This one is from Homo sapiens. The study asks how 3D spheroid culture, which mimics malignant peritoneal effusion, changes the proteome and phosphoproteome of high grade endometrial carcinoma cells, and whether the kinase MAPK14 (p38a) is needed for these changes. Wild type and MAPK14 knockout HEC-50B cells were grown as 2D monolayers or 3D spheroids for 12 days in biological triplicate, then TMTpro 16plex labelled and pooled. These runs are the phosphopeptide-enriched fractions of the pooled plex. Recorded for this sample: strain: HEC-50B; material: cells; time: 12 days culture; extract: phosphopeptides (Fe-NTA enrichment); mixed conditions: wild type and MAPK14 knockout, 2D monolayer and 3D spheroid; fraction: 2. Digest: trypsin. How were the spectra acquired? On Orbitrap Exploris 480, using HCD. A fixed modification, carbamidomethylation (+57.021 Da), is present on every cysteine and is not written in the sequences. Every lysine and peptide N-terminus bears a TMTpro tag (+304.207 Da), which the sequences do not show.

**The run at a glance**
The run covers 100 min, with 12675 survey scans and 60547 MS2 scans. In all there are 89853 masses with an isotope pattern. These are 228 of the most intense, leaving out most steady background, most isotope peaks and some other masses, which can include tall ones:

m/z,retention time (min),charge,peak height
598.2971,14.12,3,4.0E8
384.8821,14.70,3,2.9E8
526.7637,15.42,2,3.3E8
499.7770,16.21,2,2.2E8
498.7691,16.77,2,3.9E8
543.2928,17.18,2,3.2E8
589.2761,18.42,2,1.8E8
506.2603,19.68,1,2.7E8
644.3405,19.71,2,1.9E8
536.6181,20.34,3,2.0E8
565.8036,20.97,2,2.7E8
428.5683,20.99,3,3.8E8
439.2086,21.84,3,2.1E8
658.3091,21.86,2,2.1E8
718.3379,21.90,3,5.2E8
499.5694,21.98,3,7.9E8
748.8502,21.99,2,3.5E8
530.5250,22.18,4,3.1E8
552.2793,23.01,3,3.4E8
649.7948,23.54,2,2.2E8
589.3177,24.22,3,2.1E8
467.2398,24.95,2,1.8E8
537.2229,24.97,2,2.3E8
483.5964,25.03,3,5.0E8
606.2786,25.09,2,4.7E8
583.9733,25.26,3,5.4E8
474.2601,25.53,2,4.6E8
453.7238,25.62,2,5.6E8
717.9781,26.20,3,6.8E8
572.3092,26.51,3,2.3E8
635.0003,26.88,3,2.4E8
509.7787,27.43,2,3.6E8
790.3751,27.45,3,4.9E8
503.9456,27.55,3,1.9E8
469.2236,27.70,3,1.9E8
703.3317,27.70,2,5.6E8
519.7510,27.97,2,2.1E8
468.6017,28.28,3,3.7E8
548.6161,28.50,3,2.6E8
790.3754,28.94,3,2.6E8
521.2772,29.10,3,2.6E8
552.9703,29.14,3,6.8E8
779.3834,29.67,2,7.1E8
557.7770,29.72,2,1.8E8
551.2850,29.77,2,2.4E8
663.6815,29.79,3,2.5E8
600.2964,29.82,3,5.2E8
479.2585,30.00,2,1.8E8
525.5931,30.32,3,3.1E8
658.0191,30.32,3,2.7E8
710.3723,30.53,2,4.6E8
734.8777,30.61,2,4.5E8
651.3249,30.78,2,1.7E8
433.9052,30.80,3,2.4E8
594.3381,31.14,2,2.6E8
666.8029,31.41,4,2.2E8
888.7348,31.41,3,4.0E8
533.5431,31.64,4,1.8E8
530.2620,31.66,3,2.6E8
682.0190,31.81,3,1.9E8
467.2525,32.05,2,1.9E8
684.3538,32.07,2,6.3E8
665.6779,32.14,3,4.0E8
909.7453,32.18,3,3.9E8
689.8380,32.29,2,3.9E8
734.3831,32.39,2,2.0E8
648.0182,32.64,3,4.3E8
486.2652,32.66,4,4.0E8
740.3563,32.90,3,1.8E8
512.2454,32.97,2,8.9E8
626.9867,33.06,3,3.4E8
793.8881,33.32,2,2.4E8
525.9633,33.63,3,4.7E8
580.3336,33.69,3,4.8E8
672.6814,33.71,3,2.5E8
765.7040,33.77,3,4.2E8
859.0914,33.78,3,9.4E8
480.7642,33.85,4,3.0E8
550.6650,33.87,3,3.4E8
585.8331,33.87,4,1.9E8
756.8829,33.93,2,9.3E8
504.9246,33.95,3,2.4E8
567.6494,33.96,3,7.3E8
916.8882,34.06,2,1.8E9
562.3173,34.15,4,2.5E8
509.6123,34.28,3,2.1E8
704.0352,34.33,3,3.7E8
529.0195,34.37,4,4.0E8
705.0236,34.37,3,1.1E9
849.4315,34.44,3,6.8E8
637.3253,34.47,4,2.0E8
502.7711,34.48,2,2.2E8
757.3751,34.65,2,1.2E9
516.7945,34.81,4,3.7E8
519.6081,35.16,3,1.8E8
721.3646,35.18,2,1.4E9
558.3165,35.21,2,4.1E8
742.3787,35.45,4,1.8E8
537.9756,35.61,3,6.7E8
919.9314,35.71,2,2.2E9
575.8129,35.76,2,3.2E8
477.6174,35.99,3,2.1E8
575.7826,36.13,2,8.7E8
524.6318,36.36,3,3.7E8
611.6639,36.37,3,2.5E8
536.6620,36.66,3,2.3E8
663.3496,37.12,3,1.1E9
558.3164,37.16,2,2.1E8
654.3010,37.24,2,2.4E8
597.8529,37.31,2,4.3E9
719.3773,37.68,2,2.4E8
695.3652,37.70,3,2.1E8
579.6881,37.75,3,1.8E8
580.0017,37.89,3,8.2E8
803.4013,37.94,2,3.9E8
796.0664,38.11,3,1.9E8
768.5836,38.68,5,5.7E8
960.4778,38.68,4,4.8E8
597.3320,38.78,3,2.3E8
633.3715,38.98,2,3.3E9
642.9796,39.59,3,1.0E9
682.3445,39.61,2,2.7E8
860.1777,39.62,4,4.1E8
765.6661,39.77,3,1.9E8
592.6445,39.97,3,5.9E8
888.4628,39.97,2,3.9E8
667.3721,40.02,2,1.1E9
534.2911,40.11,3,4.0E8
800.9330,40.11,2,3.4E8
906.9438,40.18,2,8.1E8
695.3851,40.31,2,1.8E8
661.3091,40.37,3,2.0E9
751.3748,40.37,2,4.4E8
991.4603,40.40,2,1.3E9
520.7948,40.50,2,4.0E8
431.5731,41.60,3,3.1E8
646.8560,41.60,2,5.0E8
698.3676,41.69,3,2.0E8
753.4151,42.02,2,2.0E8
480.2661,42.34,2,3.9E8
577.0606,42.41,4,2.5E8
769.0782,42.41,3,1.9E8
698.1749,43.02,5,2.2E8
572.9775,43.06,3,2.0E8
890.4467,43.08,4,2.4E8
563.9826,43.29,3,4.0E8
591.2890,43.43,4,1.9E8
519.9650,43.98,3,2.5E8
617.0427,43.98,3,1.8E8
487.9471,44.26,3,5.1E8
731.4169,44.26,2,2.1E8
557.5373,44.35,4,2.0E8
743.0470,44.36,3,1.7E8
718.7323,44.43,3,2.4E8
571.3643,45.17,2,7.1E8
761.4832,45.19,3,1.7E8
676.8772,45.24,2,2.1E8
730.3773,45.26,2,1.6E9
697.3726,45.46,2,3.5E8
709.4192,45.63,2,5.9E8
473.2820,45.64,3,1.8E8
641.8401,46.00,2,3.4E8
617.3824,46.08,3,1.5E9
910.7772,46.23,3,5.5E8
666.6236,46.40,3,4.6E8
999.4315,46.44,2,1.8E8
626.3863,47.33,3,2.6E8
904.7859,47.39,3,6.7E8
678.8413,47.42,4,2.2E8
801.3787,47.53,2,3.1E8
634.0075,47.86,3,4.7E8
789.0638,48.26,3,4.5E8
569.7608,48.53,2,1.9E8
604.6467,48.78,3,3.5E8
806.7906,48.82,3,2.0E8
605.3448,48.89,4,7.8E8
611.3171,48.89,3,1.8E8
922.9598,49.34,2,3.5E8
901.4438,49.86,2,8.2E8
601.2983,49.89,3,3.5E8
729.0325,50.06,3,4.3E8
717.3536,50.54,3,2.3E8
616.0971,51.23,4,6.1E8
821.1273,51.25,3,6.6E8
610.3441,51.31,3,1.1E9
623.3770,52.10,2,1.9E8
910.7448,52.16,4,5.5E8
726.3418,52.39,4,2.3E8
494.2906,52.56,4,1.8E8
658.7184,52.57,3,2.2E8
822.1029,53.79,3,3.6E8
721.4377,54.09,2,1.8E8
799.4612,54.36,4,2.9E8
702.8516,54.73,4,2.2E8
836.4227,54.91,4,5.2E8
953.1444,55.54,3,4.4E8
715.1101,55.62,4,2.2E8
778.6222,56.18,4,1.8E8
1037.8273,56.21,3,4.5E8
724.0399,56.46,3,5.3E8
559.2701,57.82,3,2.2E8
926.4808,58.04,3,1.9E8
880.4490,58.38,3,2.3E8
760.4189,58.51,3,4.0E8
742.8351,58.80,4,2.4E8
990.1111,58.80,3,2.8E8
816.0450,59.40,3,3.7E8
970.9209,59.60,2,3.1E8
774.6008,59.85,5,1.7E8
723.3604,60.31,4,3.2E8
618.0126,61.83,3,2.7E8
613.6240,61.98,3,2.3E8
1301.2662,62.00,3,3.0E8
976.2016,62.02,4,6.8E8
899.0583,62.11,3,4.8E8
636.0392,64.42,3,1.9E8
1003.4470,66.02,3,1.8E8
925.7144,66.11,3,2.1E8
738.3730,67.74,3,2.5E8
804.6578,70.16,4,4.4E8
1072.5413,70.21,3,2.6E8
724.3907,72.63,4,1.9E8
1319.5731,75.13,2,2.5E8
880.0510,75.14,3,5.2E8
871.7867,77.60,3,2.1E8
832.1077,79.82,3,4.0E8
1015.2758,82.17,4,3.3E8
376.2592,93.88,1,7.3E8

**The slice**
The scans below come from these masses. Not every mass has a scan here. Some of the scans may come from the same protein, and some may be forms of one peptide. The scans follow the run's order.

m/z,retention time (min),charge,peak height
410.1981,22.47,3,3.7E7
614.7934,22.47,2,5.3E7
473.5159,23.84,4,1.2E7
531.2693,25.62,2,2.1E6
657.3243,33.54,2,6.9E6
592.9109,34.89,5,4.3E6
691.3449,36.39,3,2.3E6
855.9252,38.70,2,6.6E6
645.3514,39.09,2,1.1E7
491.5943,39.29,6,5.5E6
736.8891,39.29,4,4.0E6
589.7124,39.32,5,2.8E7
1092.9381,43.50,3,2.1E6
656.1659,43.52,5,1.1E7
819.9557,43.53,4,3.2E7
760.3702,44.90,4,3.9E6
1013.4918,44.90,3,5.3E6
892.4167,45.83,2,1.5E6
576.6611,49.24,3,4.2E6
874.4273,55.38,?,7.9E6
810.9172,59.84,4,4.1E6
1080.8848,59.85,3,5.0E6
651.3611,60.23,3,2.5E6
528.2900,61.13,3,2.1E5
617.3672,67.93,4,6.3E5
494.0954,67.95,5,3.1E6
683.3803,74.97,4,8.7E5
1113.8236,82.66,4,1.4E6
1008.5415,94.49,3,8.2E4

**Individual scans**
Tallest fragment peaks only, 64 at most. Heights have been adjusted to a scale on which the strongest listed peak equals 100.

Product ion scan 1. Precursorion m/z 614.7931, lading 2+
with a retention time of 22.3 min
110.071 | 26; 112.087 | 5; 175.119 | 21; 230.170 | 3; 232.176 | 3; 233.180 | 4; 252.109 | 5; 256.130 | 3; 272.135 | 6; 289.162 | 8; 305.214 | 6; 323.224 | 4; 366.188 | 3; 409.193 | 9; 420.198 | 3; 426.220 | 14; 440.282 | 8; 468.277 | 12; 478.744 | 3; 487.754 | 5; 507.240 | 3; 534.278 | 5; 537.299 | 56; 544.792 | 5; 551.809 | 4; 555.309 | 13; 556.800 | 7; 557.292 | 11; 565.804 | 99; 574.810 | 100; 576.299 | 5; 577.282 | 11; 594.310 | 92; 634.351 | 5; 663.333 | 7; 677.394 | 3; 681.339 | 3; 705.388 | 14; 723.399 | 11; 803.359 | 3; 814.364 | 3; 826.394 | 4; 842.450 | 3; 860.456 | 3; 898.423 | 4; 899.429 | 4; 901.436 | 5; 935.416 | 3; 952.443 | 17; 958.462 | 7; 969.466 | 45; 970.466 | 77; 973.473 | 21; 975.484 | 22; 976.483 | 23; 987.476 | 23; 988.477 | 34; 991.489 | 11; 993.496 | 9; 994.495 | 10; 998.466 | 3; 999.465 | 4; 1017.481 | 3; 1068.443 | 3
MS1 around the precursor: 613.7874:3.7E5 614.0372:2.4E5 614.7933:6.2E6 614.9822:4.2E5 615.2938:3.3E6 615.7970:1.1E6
First choice: YS[+79.9663]PAHNR - confident
Protein: Thyroid hormone receptor-associated protein 3 (THRAP3, Q9Y2W1)
Peak labels: 565.804: precursor-H3PO4^2, 594.310: y5, 537.299: b2-H3PO4, 110.071: Imm-H, 175.119: y1, 705.388: b4-H3PO4, 426.220: y3, 468.277: b1, 577.282: y5-NH3, 409.193: y3-NH3, 289.162: y2, 440.282: a1, 663.333: y6-H3PO4, 305.214: whole tag, 272.135: y2-NH3, 112.087: Imm-R-NH3, 252.109: int. HN, 634.351: b3-H3PO4, 420.198: int. PAHN, 803.359: b4, 478.744: b6-H3PO4^2, 842.450: b5-H3PO4

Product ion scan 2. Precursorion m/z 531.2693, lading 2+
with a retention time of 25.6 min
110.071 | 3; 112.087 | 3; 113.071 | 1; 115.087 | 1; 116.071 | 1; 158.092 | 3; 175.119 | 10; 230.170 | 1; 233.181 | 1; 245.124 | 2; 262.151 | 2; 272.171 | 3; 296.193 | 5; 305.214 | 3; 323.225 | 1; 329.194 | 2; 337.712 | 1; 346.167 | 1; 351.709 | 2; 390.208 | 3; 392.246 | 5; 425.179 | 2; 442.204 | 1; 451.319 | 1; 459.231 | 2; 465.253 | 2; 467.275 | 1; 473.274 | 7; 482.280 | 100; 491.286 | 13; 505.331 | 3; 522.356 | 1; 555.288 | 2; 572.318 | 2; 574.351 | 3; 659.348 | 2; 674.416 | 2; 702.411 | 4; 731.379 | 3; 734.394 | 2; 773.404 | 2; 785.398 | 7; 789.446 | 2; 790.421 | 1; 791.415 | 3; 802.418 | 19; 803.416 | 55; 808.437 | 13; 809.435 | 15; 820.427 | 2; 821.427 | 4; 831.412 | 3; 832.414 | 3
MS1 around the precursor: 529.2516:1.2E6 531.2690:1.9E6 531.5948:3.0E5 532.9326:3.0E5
First choice: SLS[+79.9663]GTGR - tentative; or SIS[+79.9663]ASGR - doubtful
Protein: Uncharacterized protein KIAA0930 (KIAA0930, Q6ICG6), if the peptide is right
Peak labels, taking the likeliest candidate: 482.280: precursor-H3PO4^2, 175.119: y1, 392.246: b1, 112.087: Imm-R-NH3, 158.092: y1-NH3, 574.351: b3-H3PO4, 505.331: b2, 390.208: y4, 305.214: whole tag, 459.231: y5-H3PO4, 572.318: y6-H3PO4, 789.446: b6-H3PO4

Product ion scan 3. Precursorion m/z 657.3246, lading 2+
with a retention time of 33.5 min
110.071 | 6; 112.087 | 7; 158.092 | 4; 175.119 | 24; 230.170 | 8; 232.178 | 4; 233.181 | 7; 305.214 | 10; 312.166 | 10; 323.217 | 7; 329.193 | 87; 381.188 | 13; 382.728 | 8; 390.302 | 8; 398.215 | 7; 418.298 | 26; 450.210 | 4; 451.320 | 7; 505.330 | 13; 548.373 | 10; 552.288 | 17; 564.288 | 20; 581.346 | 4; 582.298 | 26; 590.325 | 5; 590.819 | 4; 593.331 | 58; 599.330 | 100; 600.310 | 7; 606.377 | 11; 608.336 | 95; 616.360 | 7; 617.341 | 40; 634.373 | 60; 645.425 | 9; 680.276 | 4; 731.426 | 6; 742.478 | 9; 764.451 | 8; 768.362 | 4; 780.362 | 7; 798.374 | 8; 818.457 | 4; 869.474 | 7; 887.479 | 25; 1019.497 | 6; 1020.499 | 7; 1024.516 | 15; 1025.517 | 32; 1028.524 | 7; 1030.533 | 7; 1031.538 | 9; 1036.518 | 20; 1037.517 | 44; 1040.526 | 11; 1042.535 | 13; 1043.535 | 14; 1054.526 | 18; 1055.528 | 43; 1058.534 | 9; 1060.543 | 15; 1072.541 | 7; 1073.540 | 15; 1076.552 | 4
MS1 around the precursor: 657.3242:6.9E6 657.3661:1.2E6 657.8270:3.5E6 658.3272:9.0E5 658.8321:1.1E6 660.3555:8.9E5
First choice: LSEPSS[+79.9663]PGR - confident
Protein: Protein virilizer homolog (VIRMA, Q69YN4)
Peak labels: 608.336: precursor-H3PO4^2, 329.193: y3, 634.373: b3, 582.298: y6-H3PO4, 418.298: b1, 887.479: b6-H3PO4, 175.119: y1, 505.330: b2, 606.377: a3, 305.214: whole tag, 312.166: y3-NH3, 390.302: a1, 798.374: y8-H3PO4, 616.360: b3-H2O, 398.215: y4-H3PO4, 112.087: Imm-R-NH3, 731.426: b4, 818.457: b5, 158.092: y1-NH3, 680.276: y6

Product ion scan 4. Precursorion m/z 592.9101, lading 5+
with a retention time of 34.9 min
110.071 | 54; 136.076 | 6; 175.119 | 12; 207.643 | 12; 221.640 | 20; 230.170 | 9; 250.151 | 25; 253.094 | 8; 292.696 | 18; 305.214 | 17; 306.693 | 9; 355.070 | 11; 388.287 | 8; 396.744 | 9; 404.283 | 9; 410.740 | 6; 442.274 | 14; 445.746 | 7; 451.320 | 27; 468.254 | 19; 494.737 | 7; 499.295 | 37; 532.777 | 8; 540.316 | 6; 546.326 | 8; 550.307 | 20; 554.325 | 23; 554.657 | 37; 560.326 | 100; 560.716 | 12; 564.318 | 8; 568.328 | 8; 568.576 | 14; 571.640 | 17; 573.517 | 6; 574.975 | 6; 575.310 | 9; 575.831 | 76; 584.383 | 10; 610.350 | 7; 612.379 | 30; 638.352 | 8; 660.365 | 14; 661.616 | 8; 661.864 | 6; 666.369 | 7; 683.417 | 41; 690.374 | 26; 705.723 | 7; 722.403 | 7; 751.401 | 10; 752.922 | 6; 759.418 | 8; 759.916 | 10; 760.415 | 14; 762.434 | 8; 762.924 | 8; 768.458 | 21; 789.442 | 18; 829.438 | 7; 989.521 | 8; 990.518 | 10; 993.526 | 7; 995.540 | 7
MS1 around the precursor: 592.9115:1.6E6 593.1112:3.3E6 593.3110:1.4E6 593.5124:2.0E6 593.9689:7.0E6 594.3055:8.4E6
First choice: HGLAHDEM[+15.9949]KS[+79.9663]PREPGYK - confident
Protein: Thyroid hormone receptor-associated protein 3 (THRAP3, Q9Y2W1)
Peak labels: 575.831: y7^2, 110.071: Imm-H, 683.417: b4, 499.295: b2, 612.379: b3, 451.320: y1, 250.151: b2^2, 768.458: y4, 221.640: b1^2, 468.254: b6^2, 305.214: whole tag, 442.274: b1, 584.383: a3, 306.693: b3^2, 253.094: int. HD, 532.777: b7^2, 410.740: b5^2, 136.076: Imm-Y

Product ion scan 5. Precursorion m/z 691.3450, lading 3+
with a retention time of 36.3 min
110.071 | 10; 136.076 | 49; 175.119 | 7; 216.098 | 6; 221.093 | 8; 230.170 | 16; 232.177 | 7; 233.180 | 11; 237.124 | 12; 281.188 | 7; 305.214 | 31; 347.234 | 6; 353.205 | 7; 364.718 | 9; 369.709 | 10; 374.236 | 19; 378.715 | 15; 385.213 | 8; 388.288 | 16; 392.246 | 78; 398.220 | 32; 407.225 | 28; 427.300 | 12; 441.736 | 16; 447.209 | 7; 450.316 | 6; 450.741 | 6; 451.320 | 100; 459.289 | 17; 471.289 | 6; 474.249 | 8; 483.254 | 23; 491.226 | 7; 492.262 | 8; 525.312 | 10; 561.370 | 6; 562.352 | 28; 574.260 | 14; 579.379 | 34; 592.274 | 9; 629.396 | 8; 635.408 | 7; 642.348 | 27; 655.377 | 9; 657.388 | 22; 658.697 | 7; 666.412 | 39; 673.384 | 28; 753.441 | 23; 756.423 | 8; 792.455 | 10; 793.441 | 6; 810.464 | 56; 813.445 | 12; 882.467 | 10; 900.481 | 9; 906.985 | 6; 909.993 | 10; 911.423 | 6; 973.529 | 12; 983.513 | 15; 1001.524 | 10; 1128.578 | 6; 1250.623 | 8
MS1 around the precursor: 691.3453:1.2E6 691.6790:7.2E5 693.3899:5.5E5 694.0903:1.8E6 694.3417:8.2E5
First choice: SPPST[+79.9663]GSTYGSSQK - leaning; or SPPS[+79.9663]TGSTYGSSQK - doubtful
Protein: Thyroid hormone receptor-associated protein 3 (THRAP3, Q9Y2W1)
Peak labels, taking the likeliest candidate: 451.320: y1, 392.246: b1, 810.464: y5, 136.076: Imm-Y, 666.412: y3, 579.379: y2, 305.214: whole tag, 673.384: b4, 562.352: y2-NH3, 753.441: y4, 813.445: b6-H3PO4, 973.529: y6, 1001.524: b8-H3PO4, 792.455: y5-H2O, 655.377: b4-H2O, 900.481: b7-H3PO4, 756.423: b5-H3PO4, 221.093: int. YG, 216.098: int. SQ, 793.441: y5-NH3, 911.423: b6, 471.289: b2-H2O, 561.370: y2-H2O

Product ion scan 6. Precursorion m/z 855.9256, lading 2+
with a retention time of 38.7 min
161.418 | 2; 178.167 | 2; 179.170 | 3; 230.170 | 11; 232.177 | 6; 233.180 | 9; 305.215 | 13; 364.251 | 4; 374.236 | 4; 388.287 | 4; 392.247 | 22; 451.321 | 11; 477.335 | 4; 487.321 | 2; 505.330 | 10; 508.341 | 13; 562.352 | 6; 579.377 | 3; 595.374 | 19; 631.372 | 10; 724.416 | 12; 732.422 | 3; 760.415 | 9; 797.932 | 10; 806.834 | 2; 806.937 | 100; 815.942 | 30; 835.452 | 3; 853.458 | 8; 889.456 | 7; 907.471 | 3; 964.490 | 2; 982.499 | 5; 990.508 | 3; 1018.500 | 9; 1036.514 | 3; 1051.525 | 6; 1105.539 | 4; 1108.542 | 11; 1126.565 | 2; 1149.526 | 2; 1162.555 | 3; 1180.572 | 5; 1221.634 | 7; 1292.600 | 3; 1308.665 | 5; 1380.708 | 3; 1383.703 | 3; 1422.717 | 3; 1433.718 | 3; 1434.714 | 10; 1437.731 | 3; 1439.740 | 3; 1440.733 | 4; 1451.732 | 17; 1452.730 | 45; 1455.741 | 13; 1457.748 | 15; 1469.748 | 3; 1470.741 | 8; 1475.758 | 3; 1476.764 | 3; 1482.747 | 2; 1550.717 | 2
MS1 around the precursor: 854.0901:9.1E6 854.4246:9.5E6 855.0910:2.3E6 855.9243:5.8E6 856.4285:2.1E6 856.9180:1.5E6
First choice: SLGS[+79.9663]EEESGK - confident
Protein: FACT complex subunit SPT16 (SUPT16H, Q9Y5B9)
Peak labels: 806.937: precursor-H3PO4^2, 392.247: b1, 595.374: y3, 305.215: whole tag, 508.341: y2, 724.416: y4, 451.321: y1, 1108.542: y8-H3PO4, 631.372: b4-H3PO4, 505.330: b2, 760.415: b5-H3PO4, 1018.500: b7-H3PO4, 853.458: y5, 1221.634: y9-H3PO4, 889.456: b6-H3PO4, 562.352: b3, 1051.525: y7-H3PO4, 982.499: y6, 477.335: a2, 1105.539: b8-H3PO4, 364.251: a1, 1162.555: b9-H3PO4, 835.452: y5-H2O, 964.490: y6-H2O, 487.321: b2-H2O

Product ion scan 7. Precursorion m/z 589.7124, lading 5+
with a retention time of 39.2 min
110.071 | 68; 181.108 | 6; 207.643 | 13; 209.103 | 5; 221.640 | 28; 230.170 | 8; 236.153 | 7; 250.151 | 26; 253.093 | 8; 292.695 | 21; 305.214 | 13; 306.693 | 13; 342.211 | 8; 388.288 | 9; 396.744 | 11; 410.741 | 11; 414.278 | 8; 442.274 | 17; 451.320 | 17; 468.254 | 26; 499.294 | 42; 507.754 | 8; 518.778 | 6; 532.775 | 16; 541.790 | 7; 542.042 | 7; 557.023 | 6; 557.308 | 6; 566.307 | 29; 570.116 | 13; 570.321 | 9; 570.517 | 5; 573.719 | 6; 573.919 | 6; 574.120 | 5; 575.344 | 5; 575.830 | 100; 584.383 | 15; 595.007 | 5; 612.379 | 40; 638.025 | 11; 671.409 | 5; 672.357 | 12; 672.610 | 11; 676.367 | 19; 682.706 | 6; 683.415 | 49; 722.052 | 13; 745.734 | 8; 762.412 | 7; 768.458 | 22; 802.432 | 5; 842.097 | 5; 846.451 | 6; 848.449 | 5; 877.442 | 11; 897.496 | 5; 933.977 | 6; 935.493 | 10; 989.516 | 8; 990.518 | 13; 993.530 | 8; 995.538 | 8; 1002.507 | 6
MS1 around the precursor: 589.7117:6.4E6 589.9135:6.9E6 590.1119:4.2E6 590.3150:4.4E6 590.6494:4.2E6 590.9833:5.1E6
Relative to scan 4, the neutral mass is about 15.99 Da lighter. Recurring here: that scan's b3^2, b4, b5^2, b6^2, b7^2, y1, y4 and y7^2.
First choice: HGLAHDEMKS[+79.9663]PREPGYK - confident
Protein: Thyroid hormone receptor-associated protein 3 (THRAP3, Q9Y2W1)
Peak labels: 575.830: y7^2, 110.071: Imm-H, 683.415: b4, 499.294: b2, 612.379: b3, 221.640: b1^2, 468.254: b6^2, 250.151: b2^2, 768.458: y4, 442.274: b1, 451.320: y1, 532.775: b7^2, 584.383: a3, 305.214: whole tag, 306.693: b3^2, 570.116: precursor-H3PO4^5, 410.741: b5^2, 935.493: b6, 570.321: precursor-H3PO4^5 13C, 342.211: b4^2, 253.093: int. HD, 414.278: a1, 181.108: int. AH-CO, 671.409: y3, 897.496: y5, 209.103: int. AH, 570.517: precursor-H3PO4^5 13C2

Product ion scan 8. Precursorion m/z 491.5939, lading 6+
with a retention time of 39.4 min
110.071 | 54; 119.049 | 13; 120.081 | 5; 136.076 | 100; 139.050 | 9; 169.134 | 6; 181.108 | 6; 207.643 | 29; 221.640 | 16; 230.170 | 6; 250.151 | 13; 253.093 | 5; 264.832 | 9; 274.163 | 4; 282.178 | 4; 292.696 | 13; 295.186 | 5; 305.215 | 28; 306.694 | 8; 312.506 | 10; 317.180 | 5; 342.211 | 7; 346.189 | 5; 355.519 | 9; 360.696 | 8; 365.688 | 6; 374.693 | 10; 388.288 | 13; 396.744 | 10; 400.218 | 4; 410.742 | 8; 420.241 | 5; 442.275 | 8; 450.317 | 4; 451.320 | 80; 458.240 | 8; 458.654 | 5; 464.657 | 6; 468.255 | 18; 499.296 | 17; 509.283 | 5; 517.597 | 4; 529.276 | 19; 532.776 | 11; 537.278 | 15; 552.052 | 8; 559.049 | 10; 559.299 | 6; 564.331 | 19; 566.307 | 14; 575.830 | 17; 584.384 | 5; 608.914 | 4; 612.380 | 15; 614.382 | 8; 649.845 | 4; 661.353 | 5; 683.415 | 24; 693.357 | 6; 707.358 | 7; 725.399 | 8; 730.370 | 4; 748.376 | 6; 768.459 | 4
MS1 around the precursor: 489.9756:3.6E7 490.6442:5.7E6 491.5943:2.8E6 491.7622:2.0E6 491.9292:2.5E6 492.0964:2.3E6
The same neutral mass as scan 7, at another charge and at about the same time. The peaks in common include scan 7's b4, b4^2, b5^2, b6^2, b7^2, y1, y4 and y7^2.
First choice: HGLAHDEMKS[+79.9663]PREPGYK - confident
Protein: Thyroid hormone receptor-associated protein 3 (THRAP3, Q9Y2W1)
Peak labels: 136.076: Imm-Y, 451.320: y1, 110.071: Imm-H, 305.215: whole tag, 683.415: b4, 468.255: b6^2, 499.296: b2, 575.830: y7^2, 221.640: b1^2, 537.278: int. PREPG, 612.380: b3, 250.151: b2^2, 532.776: b7^2, 312.506: b6^3, 355.519: b7^3, 614.382: y2, 410.742: b5^2, 442.275: b1, 306.694: b3^2, 342.211: b4^2, 584.384: a3, 253.093: int. HD, 274.163: b5^3, 768.459: y4

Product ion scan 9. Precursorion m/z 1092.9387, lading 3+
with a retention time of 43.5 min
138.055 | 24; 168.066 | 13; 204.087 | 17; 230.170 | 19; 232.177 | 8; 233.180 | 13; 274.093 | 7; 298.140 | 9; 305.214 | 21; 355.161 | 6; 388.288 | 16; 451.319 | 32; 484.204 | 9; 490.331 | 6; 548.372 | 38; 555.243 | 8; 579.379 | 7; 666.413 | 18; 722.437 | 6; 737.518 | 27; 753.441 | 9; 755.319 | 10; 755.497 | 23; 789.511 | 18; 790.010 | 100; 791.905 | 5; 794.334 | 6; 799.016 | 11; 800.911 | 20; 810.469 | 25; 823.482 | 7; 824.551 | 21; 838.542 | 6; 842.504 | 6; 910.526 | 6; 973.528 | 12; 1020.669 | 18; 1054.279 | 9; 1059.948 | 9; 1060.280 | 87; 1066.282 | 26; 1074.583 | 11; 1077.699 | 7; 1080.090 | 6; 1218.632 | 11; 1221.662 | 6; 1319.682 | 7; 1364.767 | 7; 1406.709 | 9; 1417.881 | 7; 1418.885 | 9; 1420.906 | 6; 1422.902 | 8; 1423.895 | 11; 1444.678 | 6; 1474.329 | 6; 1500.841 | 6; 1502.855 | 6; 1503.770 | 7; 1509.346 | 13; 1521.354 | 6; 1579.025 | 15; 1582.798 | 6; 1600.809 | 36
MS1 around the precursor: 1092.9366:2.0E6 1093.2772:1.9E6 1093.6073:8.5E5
First choice: KSPVGKS[+79.9663]PPSTGSTYGSSQK - confident
Protein: Thyroid hormone receptor-associated protein 3 (THRAP3, Q9Y2W1)
Peak labels: 790.010: b7-H3PO4^2, 1060.280: precursor-H3PO4^3, 1600.809: y13, 451.319: y1, 737.518: b1, 810.469: y5, 755.497: b6^2, 824.551: b2, 305.214: whole tag, 800.911: y13^2, 1020.669: b4, 666.413: y3, 1579.025: b7-H3PO4, 973.528: y6, 1074.583: y7, 1218.632: y9, 1406.709: y11, 753.441: y4, 1503.770: y12, 1319.682: y10, 1077.699: b5, 579.379: y2, 1364.767: b19-H3PO4^2, 1080.090: y16-H3PO4^2, 1221.662: y19-H3PO4^2, 1582.798: y13-H2O, 838.542: b8-H3PO4^2, 490.331: int. GK, 791.905: y13-H2O^2

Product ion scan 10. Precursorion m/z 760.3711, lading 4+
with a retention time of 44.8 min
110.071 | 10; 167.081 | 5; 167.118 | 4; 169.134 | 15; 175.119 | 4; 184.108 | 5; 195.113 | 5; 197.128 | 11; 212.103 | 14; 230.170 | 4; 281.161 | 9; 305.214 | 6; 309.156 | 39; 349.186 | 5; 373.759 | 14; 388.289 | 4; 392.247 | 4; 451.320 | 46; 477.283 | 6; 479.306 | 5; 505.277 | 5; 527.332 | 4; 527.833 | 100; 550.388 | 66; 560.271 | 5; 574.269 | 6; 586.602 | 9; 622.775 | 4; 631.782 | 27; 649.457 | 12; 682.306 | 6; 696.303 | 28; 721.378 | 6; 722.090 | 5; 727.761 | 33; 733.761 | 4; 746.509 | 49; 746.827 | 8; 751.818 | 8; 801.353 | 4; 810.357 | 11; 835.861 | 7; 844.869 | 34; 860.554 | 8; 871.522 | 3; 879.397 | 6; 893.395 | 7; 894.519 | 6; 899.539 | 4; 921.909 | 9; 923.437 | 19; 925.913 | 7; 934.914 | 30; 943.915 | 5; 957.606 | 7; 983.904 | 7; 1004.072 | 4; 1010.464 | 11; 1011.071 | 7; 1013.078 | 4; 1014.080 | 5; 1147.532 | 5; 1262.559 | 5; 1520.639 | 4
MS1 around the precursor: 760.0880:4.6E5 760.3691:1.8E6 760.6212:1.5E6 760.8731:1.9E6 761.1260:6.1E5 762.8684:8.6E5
First choice: SNSQSDSHDEEVS[+79.9663]PTPPNPVVK - confident
Protein: cAMP-dependent protein kinase type I-beta regulatory subunit (PRKAR1B, P31321)
Peak labels: 527.833: y7^2, 550.388: y2, 746.509: y4, 451.320: y1, 309.156: int. PPN, 844.869: b13-H3PO4^2, 696.303: b10^2, 631.782: b9^2, 923.437: b6, 169.134: int. PV-CO, 373.759: y4^2, 212.103: int. PN, 649.457: y3, 197.128: int. PV, 1010.464: b7, 810.357: b12^2, 110.071: Imm-H, 860.554: y5, 751.818: b11-H2O^2, 893.395: b14-H3PO4^2, 983.904: b15-H2O^2, 957.606: y6, 721.378: b4, 305.214: whole tag, 574.269: b8^2, 943.915: b15-H3PO4^2, 1262.559: b9, 505.277: int. PPNPV, 195.113: int. PP, 1147.532: b8, 184.108: int. PN-CO, 479.306: y6^2, 1520.639: b11, 622.775: b9-H2O^2, 392.247: b1, 801.353: b12-H2O^2, 167.118: int. PP-CO

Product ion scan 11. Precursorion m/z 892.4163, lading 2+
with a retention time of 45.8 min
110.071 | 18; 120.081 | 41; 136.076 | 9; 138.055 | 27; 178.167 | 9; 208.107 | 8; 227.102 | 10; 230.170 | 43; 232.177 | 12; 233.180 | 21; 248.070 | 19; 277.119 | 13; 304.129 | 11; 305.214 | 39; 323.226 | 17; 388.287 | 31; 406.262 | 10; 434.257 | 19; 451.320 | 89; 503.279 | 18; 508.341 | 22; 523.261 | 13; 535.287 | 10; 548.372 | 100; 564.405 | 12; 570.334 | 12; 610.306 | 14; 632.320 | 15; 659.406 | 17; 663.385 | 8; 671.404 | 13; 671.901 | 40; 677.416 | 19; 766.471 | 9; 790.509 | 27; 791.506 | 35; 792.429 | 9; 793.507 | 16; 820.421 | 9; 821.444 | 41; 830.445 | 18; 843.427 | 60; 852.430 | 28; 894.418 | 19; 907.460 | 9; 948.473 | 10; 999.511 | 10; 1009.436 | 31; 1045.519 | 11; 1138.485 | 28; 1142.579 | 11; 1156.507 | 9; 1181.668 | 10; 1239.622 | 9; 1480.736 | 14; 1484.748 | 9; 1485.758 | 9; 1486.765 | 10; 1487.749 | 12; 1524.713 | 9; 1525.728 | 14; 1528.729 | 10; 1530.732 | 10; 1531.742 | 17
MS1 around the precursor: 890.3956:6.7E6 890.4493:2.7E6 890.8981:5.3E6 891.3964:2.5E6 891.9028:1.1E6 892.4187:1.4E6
First choice: ES[+79.9663]EFDDEPK - confident
Protein: Thyroid hormone receptor-associated protein 3 (THRAP3, Q9Y2W1)
Peak labels: 548.372: y2, 451.320: y1, 843.427: precursor-H3PO4^2, 120.081: Imm-F, 305.214: whole tag, 1009.436: b6-H3PO4, 1138.485: b7-H3PO4, 434.257: b1, 677.416: y3, 894.418: b5-H3PO4, 503.279: b2-H3PO4, 659.406: y3-H2O, 632.320: b3-H3PO4, 406.262: a1, 907.460: y5

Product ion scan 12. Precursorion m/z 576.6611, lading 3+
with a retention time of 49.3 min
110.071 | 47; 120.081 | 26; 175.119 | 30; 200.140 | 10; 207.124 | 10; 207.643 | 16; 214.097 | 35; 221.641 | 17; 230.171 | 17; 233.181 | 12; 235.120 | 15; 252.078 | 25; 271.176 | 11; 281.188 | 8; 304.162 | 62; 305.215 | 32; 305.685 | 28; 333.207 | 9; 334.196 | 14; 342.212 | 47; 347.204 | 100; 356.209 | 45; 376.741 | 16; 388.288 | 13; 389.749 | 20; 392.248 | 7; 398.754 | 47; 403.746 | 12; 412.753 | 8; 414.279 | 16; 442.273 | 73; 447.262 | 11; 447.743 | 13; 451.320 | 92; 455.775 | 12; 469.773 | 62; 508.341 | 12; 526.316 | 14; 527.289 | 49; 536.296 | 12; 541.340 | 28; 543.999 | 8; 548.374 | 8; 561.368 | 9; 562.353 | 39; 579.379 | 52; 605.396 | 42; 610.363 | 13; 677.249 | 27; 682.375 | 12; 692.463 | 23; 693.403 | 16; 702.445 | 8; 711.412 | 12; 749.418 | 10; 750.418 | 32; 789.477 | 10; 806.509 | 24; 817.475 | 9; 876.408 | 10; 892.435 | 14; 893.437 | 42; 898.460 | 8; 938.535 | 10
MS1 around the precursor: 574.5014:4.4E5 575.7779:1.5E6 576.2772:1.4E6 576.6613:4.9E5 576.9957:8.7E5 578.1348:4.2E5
First choice: HVS[+79.9663]TINLQK - fairly confident
Protein: Serine/threonine-protein kinase mTOR (MTOR, P42345)
Peak labels: 451.320: y1, 442.273: b1, 469.773: b6-H3PO4^2, 579.379: y2, 110.071: Imm-H, 356.209: b4-H3PO4^2, 562.353: y2-NH3, 305.215: whole tag, 541.340: b2, 305.685: b3-H3PO4^2, 806.509: y4, 692.463: y3, 221.641: b1^2, 414.279: a1, 526.316: b7-H3PO4^2, 610.363: b3-H3PO4, 711.412: b4-H3PO4, 271.176: b2^2, 938.535: b6-H3PO4, 789.477: y4-NH3, 561.368: y2-H2O, 543.999: precursor-H3PO4^3, 412.753: b5-H3PO4^2

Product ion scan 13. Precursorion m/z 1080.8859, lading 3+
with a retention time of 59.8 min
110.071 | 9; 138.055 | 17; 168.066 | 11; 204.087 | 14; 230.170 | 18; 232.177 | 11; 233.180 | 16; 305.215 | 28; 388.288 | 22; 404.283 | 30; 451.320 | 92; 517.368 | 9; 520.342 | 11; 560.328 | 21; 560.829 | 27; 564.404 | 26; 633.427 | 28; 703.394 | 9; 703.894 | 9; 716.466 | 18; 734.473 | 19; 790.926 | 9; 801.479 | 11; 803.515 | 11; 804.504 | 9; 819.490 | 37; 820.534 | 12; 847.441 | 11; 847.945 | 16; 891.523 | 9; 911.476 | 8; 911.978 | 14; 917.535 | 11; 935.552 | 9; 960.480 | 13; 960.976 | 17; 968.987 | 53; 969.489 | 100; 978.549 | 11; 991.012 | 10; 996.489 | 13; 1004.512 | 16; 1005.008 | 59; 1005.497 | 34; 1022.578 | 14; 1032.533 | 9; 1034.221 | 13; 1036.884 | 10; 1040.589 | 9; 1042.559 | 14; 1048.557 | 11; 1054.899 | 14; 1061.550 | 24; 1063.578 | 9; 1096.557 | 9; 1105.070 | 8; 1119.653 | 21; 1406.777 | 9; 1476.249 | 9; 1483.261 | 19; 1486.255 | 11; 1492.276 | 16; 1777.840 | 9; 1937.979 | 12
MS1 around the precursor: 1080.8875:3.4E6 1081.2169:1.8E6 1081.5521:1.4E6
First choice: VLFRPSDTANSSNQDALSSNTS[+79.9663]LK - fairly confident
Protein: ER membrane protein complex subunit 5 (MMGT1, Q8N4V1)
Peak labels: 969.489: b15^2 13C, 451.320: y1, 968.987: b15^2, 404.283: b1, 305.215: whole tag, 633.427: y3-H3PO4, 560.829: b7^2 13C, 564.404: y2, 560.328: b7^2, 1119.653: b7, 734.473: y4-H3PO4, 960.976: b15-NH3^2 13C, 847.945: b13^2 13C, 1004.512: b16^2, 1022.578: y7-H3PO4, 911.978: b14^2 13C, 960.480: b15-NH3^2, 820.534: b4, 847.441: b13^2, 803.515: b4-NH3, 703.894: b10^2 13C, 935.552: y6-H3PO4, 517.368: b2, 703.394: b10^2, 911.476: b14^2

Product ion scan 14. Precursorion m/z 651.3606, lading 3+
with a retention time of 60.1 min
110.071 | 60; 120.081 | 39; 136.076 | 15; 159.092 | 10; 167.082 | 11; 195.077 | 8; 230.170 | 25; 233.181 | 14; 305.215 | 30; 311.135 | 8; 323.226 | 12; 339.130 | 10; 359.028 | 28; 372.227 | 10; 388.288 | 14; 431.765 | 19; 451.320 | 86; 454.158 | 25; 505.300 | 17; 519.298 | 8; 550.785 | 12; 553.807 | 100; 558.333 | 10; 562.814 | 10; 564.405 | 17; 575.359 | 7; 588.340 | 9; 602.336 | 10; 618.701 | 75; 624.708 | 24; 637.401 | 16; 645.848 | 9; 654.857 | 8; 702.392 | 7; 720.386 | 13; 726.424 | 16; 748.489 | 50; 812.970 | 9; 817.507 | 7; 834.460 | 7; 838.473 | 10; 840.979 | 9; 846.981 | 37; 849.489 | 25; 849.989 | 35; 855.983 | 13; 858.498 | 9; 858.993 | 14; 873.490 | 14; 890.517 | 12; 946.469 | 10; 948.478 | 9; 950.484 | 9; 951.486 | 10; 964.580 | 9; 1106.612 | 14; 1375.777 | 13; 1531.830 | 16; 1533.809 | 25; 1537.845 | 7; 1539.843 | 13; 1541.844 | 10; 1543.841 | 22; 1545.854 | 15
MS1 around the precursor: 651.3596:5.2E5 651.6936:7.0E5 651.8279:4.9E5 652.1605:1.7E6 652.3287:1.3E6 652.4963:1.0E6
First choice: NRPAFFS[+79.9663]PSLK - confident
Protein: Uncharacterized protein KIAA0930 (KIAA0930, Q6ICG6)
Peak labels: 553.807: b7-H3PO4^2, 451.320: y1, 618.701: precursor-H3PO4^3, 748.489: y4, 120.081: Imm-F, 305.215: whole tag, 1533.809: y10, 564.405: y2, 726.424: b4-NH3, 873.490: b5-NH3, 1106.612: b7-H3PO4, 890.517: b5, 602.336: b8-H3PO4^2, 372.227: b4^2, 558.333: b2-NH3, 645.848: b9-H3PO4^2, 964.580: y6-H3PO4, 519.298: b6^2, 575.359: b2, 702.392: b10-H3PO4^2, 817.507: y5-H3PO4

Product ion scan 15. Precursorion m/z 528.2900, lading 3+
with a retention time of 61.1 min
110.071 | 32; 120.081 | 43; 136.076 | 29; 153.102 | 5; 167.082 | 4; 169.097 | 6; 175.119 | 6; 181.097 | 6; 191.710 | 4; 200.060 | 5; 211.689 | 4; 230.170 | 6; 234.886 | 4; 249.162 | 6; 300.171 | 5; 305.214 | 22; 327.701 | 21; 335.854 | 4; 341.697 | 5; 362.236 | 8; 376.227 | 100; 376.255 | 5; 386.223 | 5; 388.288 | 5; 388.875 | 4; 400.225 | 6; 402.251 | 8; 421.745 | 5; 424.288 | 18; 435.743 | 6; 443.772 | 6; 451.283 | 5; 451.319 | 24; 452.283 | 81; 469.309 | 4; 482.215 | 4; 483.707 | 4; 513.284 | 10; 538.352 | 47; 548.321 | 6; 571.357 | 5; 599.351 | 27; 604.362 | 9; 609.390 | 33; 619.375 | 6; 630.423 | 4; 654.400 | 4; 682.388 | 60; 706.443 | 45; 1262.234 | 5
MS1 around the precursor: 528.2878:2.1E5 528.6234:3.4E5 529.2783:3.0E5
First choice: FFT[+79.9663]PPASK - confident
Protein: Protein virilizer homolog (VIRMA, Q69YN4)
Peak labels: 452.283: b1, 682.388: b3-H3PO4, 538.352: y2, 706.443: y4, 120.081: Imm-F, 609.390: y3, 599.351: b2, 451.319: y1, 305.214: whole tag, 424.288: a1, 402.251: y5^2, 443.772: y6-H3PO4^2, 169.097: int. PA, 571.357: a2

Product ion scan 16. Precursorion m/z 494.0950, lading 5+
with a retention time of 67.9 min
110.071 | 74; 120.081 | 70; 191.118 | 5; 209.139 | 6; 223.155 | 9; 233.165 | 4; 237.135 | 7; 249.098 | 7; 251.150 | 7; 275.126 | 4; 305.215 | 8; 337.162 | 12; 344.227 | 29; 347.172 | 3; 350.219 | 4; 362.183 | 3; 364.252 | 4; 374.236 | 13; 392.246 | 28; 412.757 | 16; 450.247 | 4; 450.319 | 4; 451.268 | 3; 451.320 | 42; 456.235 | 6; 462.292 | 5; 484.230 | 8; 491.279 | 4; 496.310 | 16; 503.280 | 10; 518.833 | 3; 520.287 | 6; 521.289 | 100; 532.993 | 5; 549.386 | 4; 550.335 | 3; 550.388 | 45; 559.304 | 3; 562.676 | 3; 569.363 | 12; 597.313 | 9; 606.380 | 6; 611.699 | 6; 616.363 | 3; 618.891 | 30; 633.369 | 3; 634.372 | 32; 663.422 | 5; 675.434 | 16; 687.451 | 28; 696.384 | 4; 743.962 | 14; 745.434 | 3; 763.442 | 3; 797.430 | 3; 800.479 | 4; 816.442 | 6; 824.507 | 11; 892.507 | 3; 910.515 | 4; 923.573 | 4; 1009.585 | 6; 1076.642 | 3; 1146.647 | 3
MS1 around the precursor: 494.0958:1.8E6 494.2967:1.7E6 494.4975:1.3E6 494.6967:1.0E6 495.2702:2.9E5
First choice: SELFAQHIVTIVHHVK - confident
Protein: Thyroid hormone receptor-associated protein 3 (THRAP3, Q9Y2W1)
Peak labels: 521.289: b2, 110.071: Imm-H, 120.081: Imm-F, 550.388: y2, 451.320: y1, 634.372: b3, 618.891: y8^2, 344.227: y3^2, 392.246: b1, 687.451: y3, 412.757: y4^2, 675.434: y9^2, 496.310: y10^3, 743.962: y10^2, 569.363: y7^2, 337.162: int. AQH, 824.507: y4, 503.280: b2-H2O, 223.155: int. HI-CO, 305.215: whole tag, 484.230: int. FAQH, 237.135: int. VH, 251.150: int. HI, 611.699: y13^3, 606.380: a3, 209.139: int. VH-CO, 462.292: y5^2, 275.126: int. HH, 364.252: a1, 350.219: int. HIV, 923.573: y5, 450.247: int. AQHI, 559.304: b7^2, 518.833: y6^2, 562.676: y12^3, 616.363: b3-H2O, 347.172: int. FAQ, 451.268: int. HIVT

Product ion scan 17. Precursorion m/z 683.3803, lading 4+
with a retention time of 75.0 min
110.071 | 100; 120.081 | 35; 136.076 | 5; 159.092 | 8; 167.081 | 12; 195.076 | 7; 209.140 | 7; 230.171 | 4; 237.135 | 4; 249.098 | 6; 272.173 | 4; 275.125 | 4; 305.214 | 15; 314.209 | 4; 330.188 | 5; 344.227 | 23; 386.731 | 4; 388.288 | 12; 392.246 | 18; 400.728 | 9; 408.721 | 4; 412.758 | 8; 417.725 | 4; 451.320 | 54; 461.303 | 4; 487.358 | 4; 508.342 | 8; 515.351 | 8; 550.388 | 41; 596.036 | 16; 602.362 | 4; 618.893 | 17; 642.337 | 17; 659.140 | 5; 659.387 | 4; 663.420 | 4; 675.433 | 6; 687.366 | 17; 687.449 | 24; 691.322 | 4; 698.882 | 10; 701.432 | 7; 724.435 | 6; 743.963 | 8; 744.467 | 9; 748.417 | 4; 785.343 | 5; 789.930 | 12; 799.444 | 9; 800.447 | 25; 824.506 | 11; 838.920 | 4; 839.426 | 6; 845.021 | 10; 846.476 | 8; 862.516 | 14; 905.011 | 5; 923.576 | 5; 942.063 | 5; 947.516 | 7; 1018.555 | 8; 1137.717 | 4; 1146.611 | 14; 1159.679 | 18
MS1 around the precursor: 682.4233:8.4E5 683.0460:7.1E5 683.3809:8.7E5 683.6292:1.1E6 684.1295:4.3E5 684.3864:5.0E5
Compared with scan 16, this peptide measures about 264.05 Da heavier. The peaks in common include scan 16's y3, y3^2, y4, y4^2, y5, y8^2, y9^2 and y10^2. Moved by the same mass, divided by the ion's charge: that scan's b2 to 785.343 (b4 here), b7^2 to 691.322 (b9^2 here).
First choice: SPS[+79.9663]ELFAQHIVTIVHHVK - fairly confident; or S[+79.9663]PSELFAQHIVTIVHHVK - doubtful
Protein: Thyroid hormone receptor-associated protein 3 (THRAP3, Q9Y2W1)
Peak labels, taking the likeliest candidate: 110.071: Imm-H, 451.320: y1, 550.388: y2, 120.081: Imm-F, 800.447: b5-H3PO4, 687.449: y3, 344.227: y3^2, 392.246: b1, 642.337: b9-H3PO4^2, 687.366: b4-H3PO4, 618.893: y8^2, 305.214: whole tag, 1146.611: b8-H3PO4, 824.506: y4, 698.882: b10-H3PO4^2, 744.467: y10^2 13C, 743.963: y10^2, 1018.555: b7-H3PO4, 412.758: y4^2, 209.140: int. VH-CO, 947.516: b6-H3PO4, 675.433: y9^2, 839.426: b12-H2O^2 13C, 905.011: b14-H3PO4^2, 923.576: y5, 785.343: b4, 838.920: b12-H2O^2, 237.135: int. VH, 1137.717: y7, 275.125: int. HH, 748.417: b11-H3PO4^2, 314.209: int. IVT, 461.303: a2, 691.322: b9^2

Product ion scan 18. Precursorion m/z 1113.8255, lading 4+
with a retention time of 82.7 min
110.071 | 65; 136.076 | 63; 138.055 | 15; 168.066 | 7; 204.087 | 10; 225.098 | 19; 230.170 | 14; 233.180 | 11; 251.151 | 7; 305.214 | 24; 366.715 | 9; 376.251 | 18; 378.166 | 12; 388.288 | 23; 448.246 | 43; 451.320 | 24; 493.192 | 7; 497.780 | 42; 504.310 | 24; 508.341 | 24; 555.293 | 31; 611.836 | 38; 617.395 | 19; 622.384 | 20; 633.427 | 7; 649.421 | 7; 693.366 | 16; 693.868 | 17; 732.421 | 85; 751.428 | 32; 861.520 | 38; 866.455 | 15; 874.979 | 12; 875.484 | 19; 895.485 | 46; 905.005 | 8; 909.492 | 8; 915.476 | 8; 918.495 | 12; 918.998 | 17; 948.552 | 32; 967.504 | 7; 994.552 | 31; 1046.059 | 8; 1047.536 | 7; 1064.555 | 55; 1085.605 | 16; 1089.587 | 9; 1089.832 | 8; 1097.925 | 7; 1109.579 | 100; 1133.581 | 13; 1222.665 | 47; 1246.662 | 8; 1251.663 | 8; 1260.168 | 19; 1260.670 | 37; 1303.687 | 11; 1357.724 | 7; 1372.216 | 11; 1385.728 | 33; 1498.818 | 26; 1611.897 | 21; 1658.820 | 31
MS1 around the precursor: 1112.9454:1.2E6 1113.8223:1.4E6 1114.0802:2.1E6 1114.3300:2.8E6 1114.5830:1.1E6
First choice: AQLDYVDLYLIHSPMSLKPGEELS[+79.9663]PTDENGK - confident
Protein: Aldo-keto reductase family 1 member C3 (AKR1C3, P42330)
Peak labels: 1109.579: b7, 732.421: b4, 110.071: Imm-H, 136.076: Imm-Y, 1064.555: y7, 1222.665: b8, 895.485: b5, 861.520: int. PMSLK, 1260.670: y18-H3PO4^2 13C, 1385.728: b9, 751.428: y4, 1658.820: y13-H3PO4, 994.552: b6, 1498.818: b10, 504.310: b2, 451.320: y1, 508.341: y2, 305.214: whole tag, 1611.897: b11, 622.384: y3, 617.395: b3, 225.098: int. HS, 1260.168: y18-H3PO4^2, 875.484: b12^2 13C, 376.251: b1, 918.998: b13^2 13C, 866.455: y5, 1133.581: y8-H3PO4, 918.495: b13^2, 874.979: b12^2, 378.166: int. DYV, 1303.687: y19-H3PO4^2, 1372.216: y20-H3PO4^2, 1246.662: y9-H3PO4, 909.492: b13-H2O^2, 1046.059: y14-H3PO4^2, 967.504: y6, 1357.724: a9, 633.427: int. SLK, 493.192: int. DYVD, 1047.536: y7-NH3, 251.151: int. IH

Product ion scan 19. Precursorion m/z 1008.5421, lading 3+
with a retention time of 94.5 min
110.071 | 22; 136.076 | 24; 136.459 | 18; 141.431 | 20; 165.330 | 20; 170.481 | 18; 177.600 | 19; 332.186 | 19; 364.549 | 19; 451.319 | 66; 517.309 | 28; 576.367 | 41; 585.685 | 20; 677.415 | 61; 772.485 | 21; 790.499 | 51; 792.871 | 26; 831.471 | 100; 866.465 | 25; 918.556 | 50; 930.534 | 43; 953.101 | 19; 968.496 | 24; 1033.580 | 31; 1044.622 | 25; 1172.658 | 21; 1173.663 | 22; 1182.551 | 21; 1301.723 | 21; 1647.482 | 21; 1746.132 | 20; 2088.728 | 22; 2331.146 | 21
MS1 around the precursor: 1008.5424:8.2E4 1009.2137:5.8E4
First choice: unidentified

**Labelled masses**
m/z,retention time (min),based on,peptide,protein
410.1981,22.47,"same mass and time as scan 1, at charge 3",YS[+79.9663]PAHNR,THRAP3
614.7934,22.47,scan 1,YS[+79.9663]PAHNR,THRAP3
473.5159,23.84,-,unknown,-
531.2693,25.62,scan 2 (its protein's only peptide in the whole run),SLS[+79.9663]GTGR (uncertain),"KIAA0930, if the peptide is right (rests on one peptide)"
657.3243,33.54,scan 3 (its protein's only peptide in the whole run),LSEPSS[+79.9663]PGR,VIRMA (rests on one peptide)
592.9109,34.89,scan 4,HGLAHDEM[+15.9949]KS[+79.9663]PREPGYK,THRAP3
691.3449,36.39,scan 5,SPPST[+79.9663]GSTYGSSQK (site uncertain),THRAP3
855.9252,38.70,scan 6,SLGS[+79.9663]EEESGK,SUPT16H
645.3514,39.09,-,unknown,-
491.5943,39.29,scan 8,HGLAHDEMKS[+79.9663]PREPGYK,THRAP3
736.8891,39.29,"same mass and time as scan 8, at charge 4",HGLAHDEMKS[+79.9663]PREPGYK,THRAP3
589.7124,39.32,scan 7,HGLAHDEMKS[+79.9663]PREPGYK,THRAP3
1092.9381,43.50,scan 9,KSPVGKS[+79.9663]PPSTGSTYGSSQK,THRAP3
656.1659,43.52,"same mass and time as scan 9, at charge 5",KSPVGKS[+79.9663]PPSTGSTYGSSQK,THRAP3
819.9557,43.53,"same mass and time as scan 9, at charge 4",KSPVGKS[+79.9663]PPSTGSTYGSSQK,THRAP3
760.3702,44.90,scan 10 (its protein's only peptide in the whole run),SNSQSDSHDEEVS[+79.9663]PTPPNPVVK,PRKAR1B (rests on one peptide)
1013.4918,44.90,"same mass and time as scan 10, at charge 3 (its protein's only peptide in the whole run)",SNSQSDSHDEEVS[+79.9663]PTPPNPVVK,PRKAR1B (rests on one peptide)
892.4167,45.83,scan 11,ES[+79.9663]EFDDEPK,THRAP3
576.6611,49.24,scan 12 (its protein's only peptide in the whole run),HVS[+79.9663]TINLQK,MTOR (rests on one peptide)
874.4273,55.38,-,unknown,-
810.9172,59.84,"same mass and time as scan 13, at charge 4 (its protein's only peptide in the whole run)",VLFRPSDTANSSNQDALSSNTS[+79.9663]LK,MMGT1 (rests on one peptide)
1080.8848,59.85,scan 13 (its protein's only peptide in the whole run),VLFRPSDTANSSNQDALSSNTS[+79.9663]LK,MMGT1 (rests on one peptide)
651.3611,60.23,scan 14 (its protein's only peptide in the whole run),NRPAFFS[+79.9663]PSLK,KIAA0930 (rests on one peptide)
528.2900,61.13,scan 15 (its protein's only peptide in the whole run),FFT[+79.9663]PPASK,VIRMA (rests on one peptide)
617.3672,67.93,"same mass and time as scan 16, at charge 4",SELFAQHIVTIVHHVK,THRAP3
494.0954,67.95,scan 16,SELFAQHIVTIVHHVK,THRAP3
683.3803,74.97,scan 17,SPS[+79.9663]ELFAQHIVTIVHHVK (site uncertain),THRAP3
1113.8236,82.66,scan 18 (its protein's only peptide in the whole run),AQLDYVDLYLIHSPMSLKPGEELS[+79.9663]PTDENGK,AKR1C3 (rests on one peptide)
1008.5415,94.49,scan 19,unknown,-

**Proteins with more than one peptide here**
- Scans 1, 4, 5, 7, 8, 9, 11, 16 and 17: 7 peptides of Thyroid hormone receptor-associated protein 3 (THRAP3, Q9Y2W1). These scans cover residues 54-60, 314-333, 443-451, 622-639 and 689-705 of its 955 residues.
- Scans 3 and 15: 2 peptides of Protein virilizer homolog (VIRMA, Q69YN4). These scans cover residues 1574-1582 and 1706-1713 of its 1812 residues.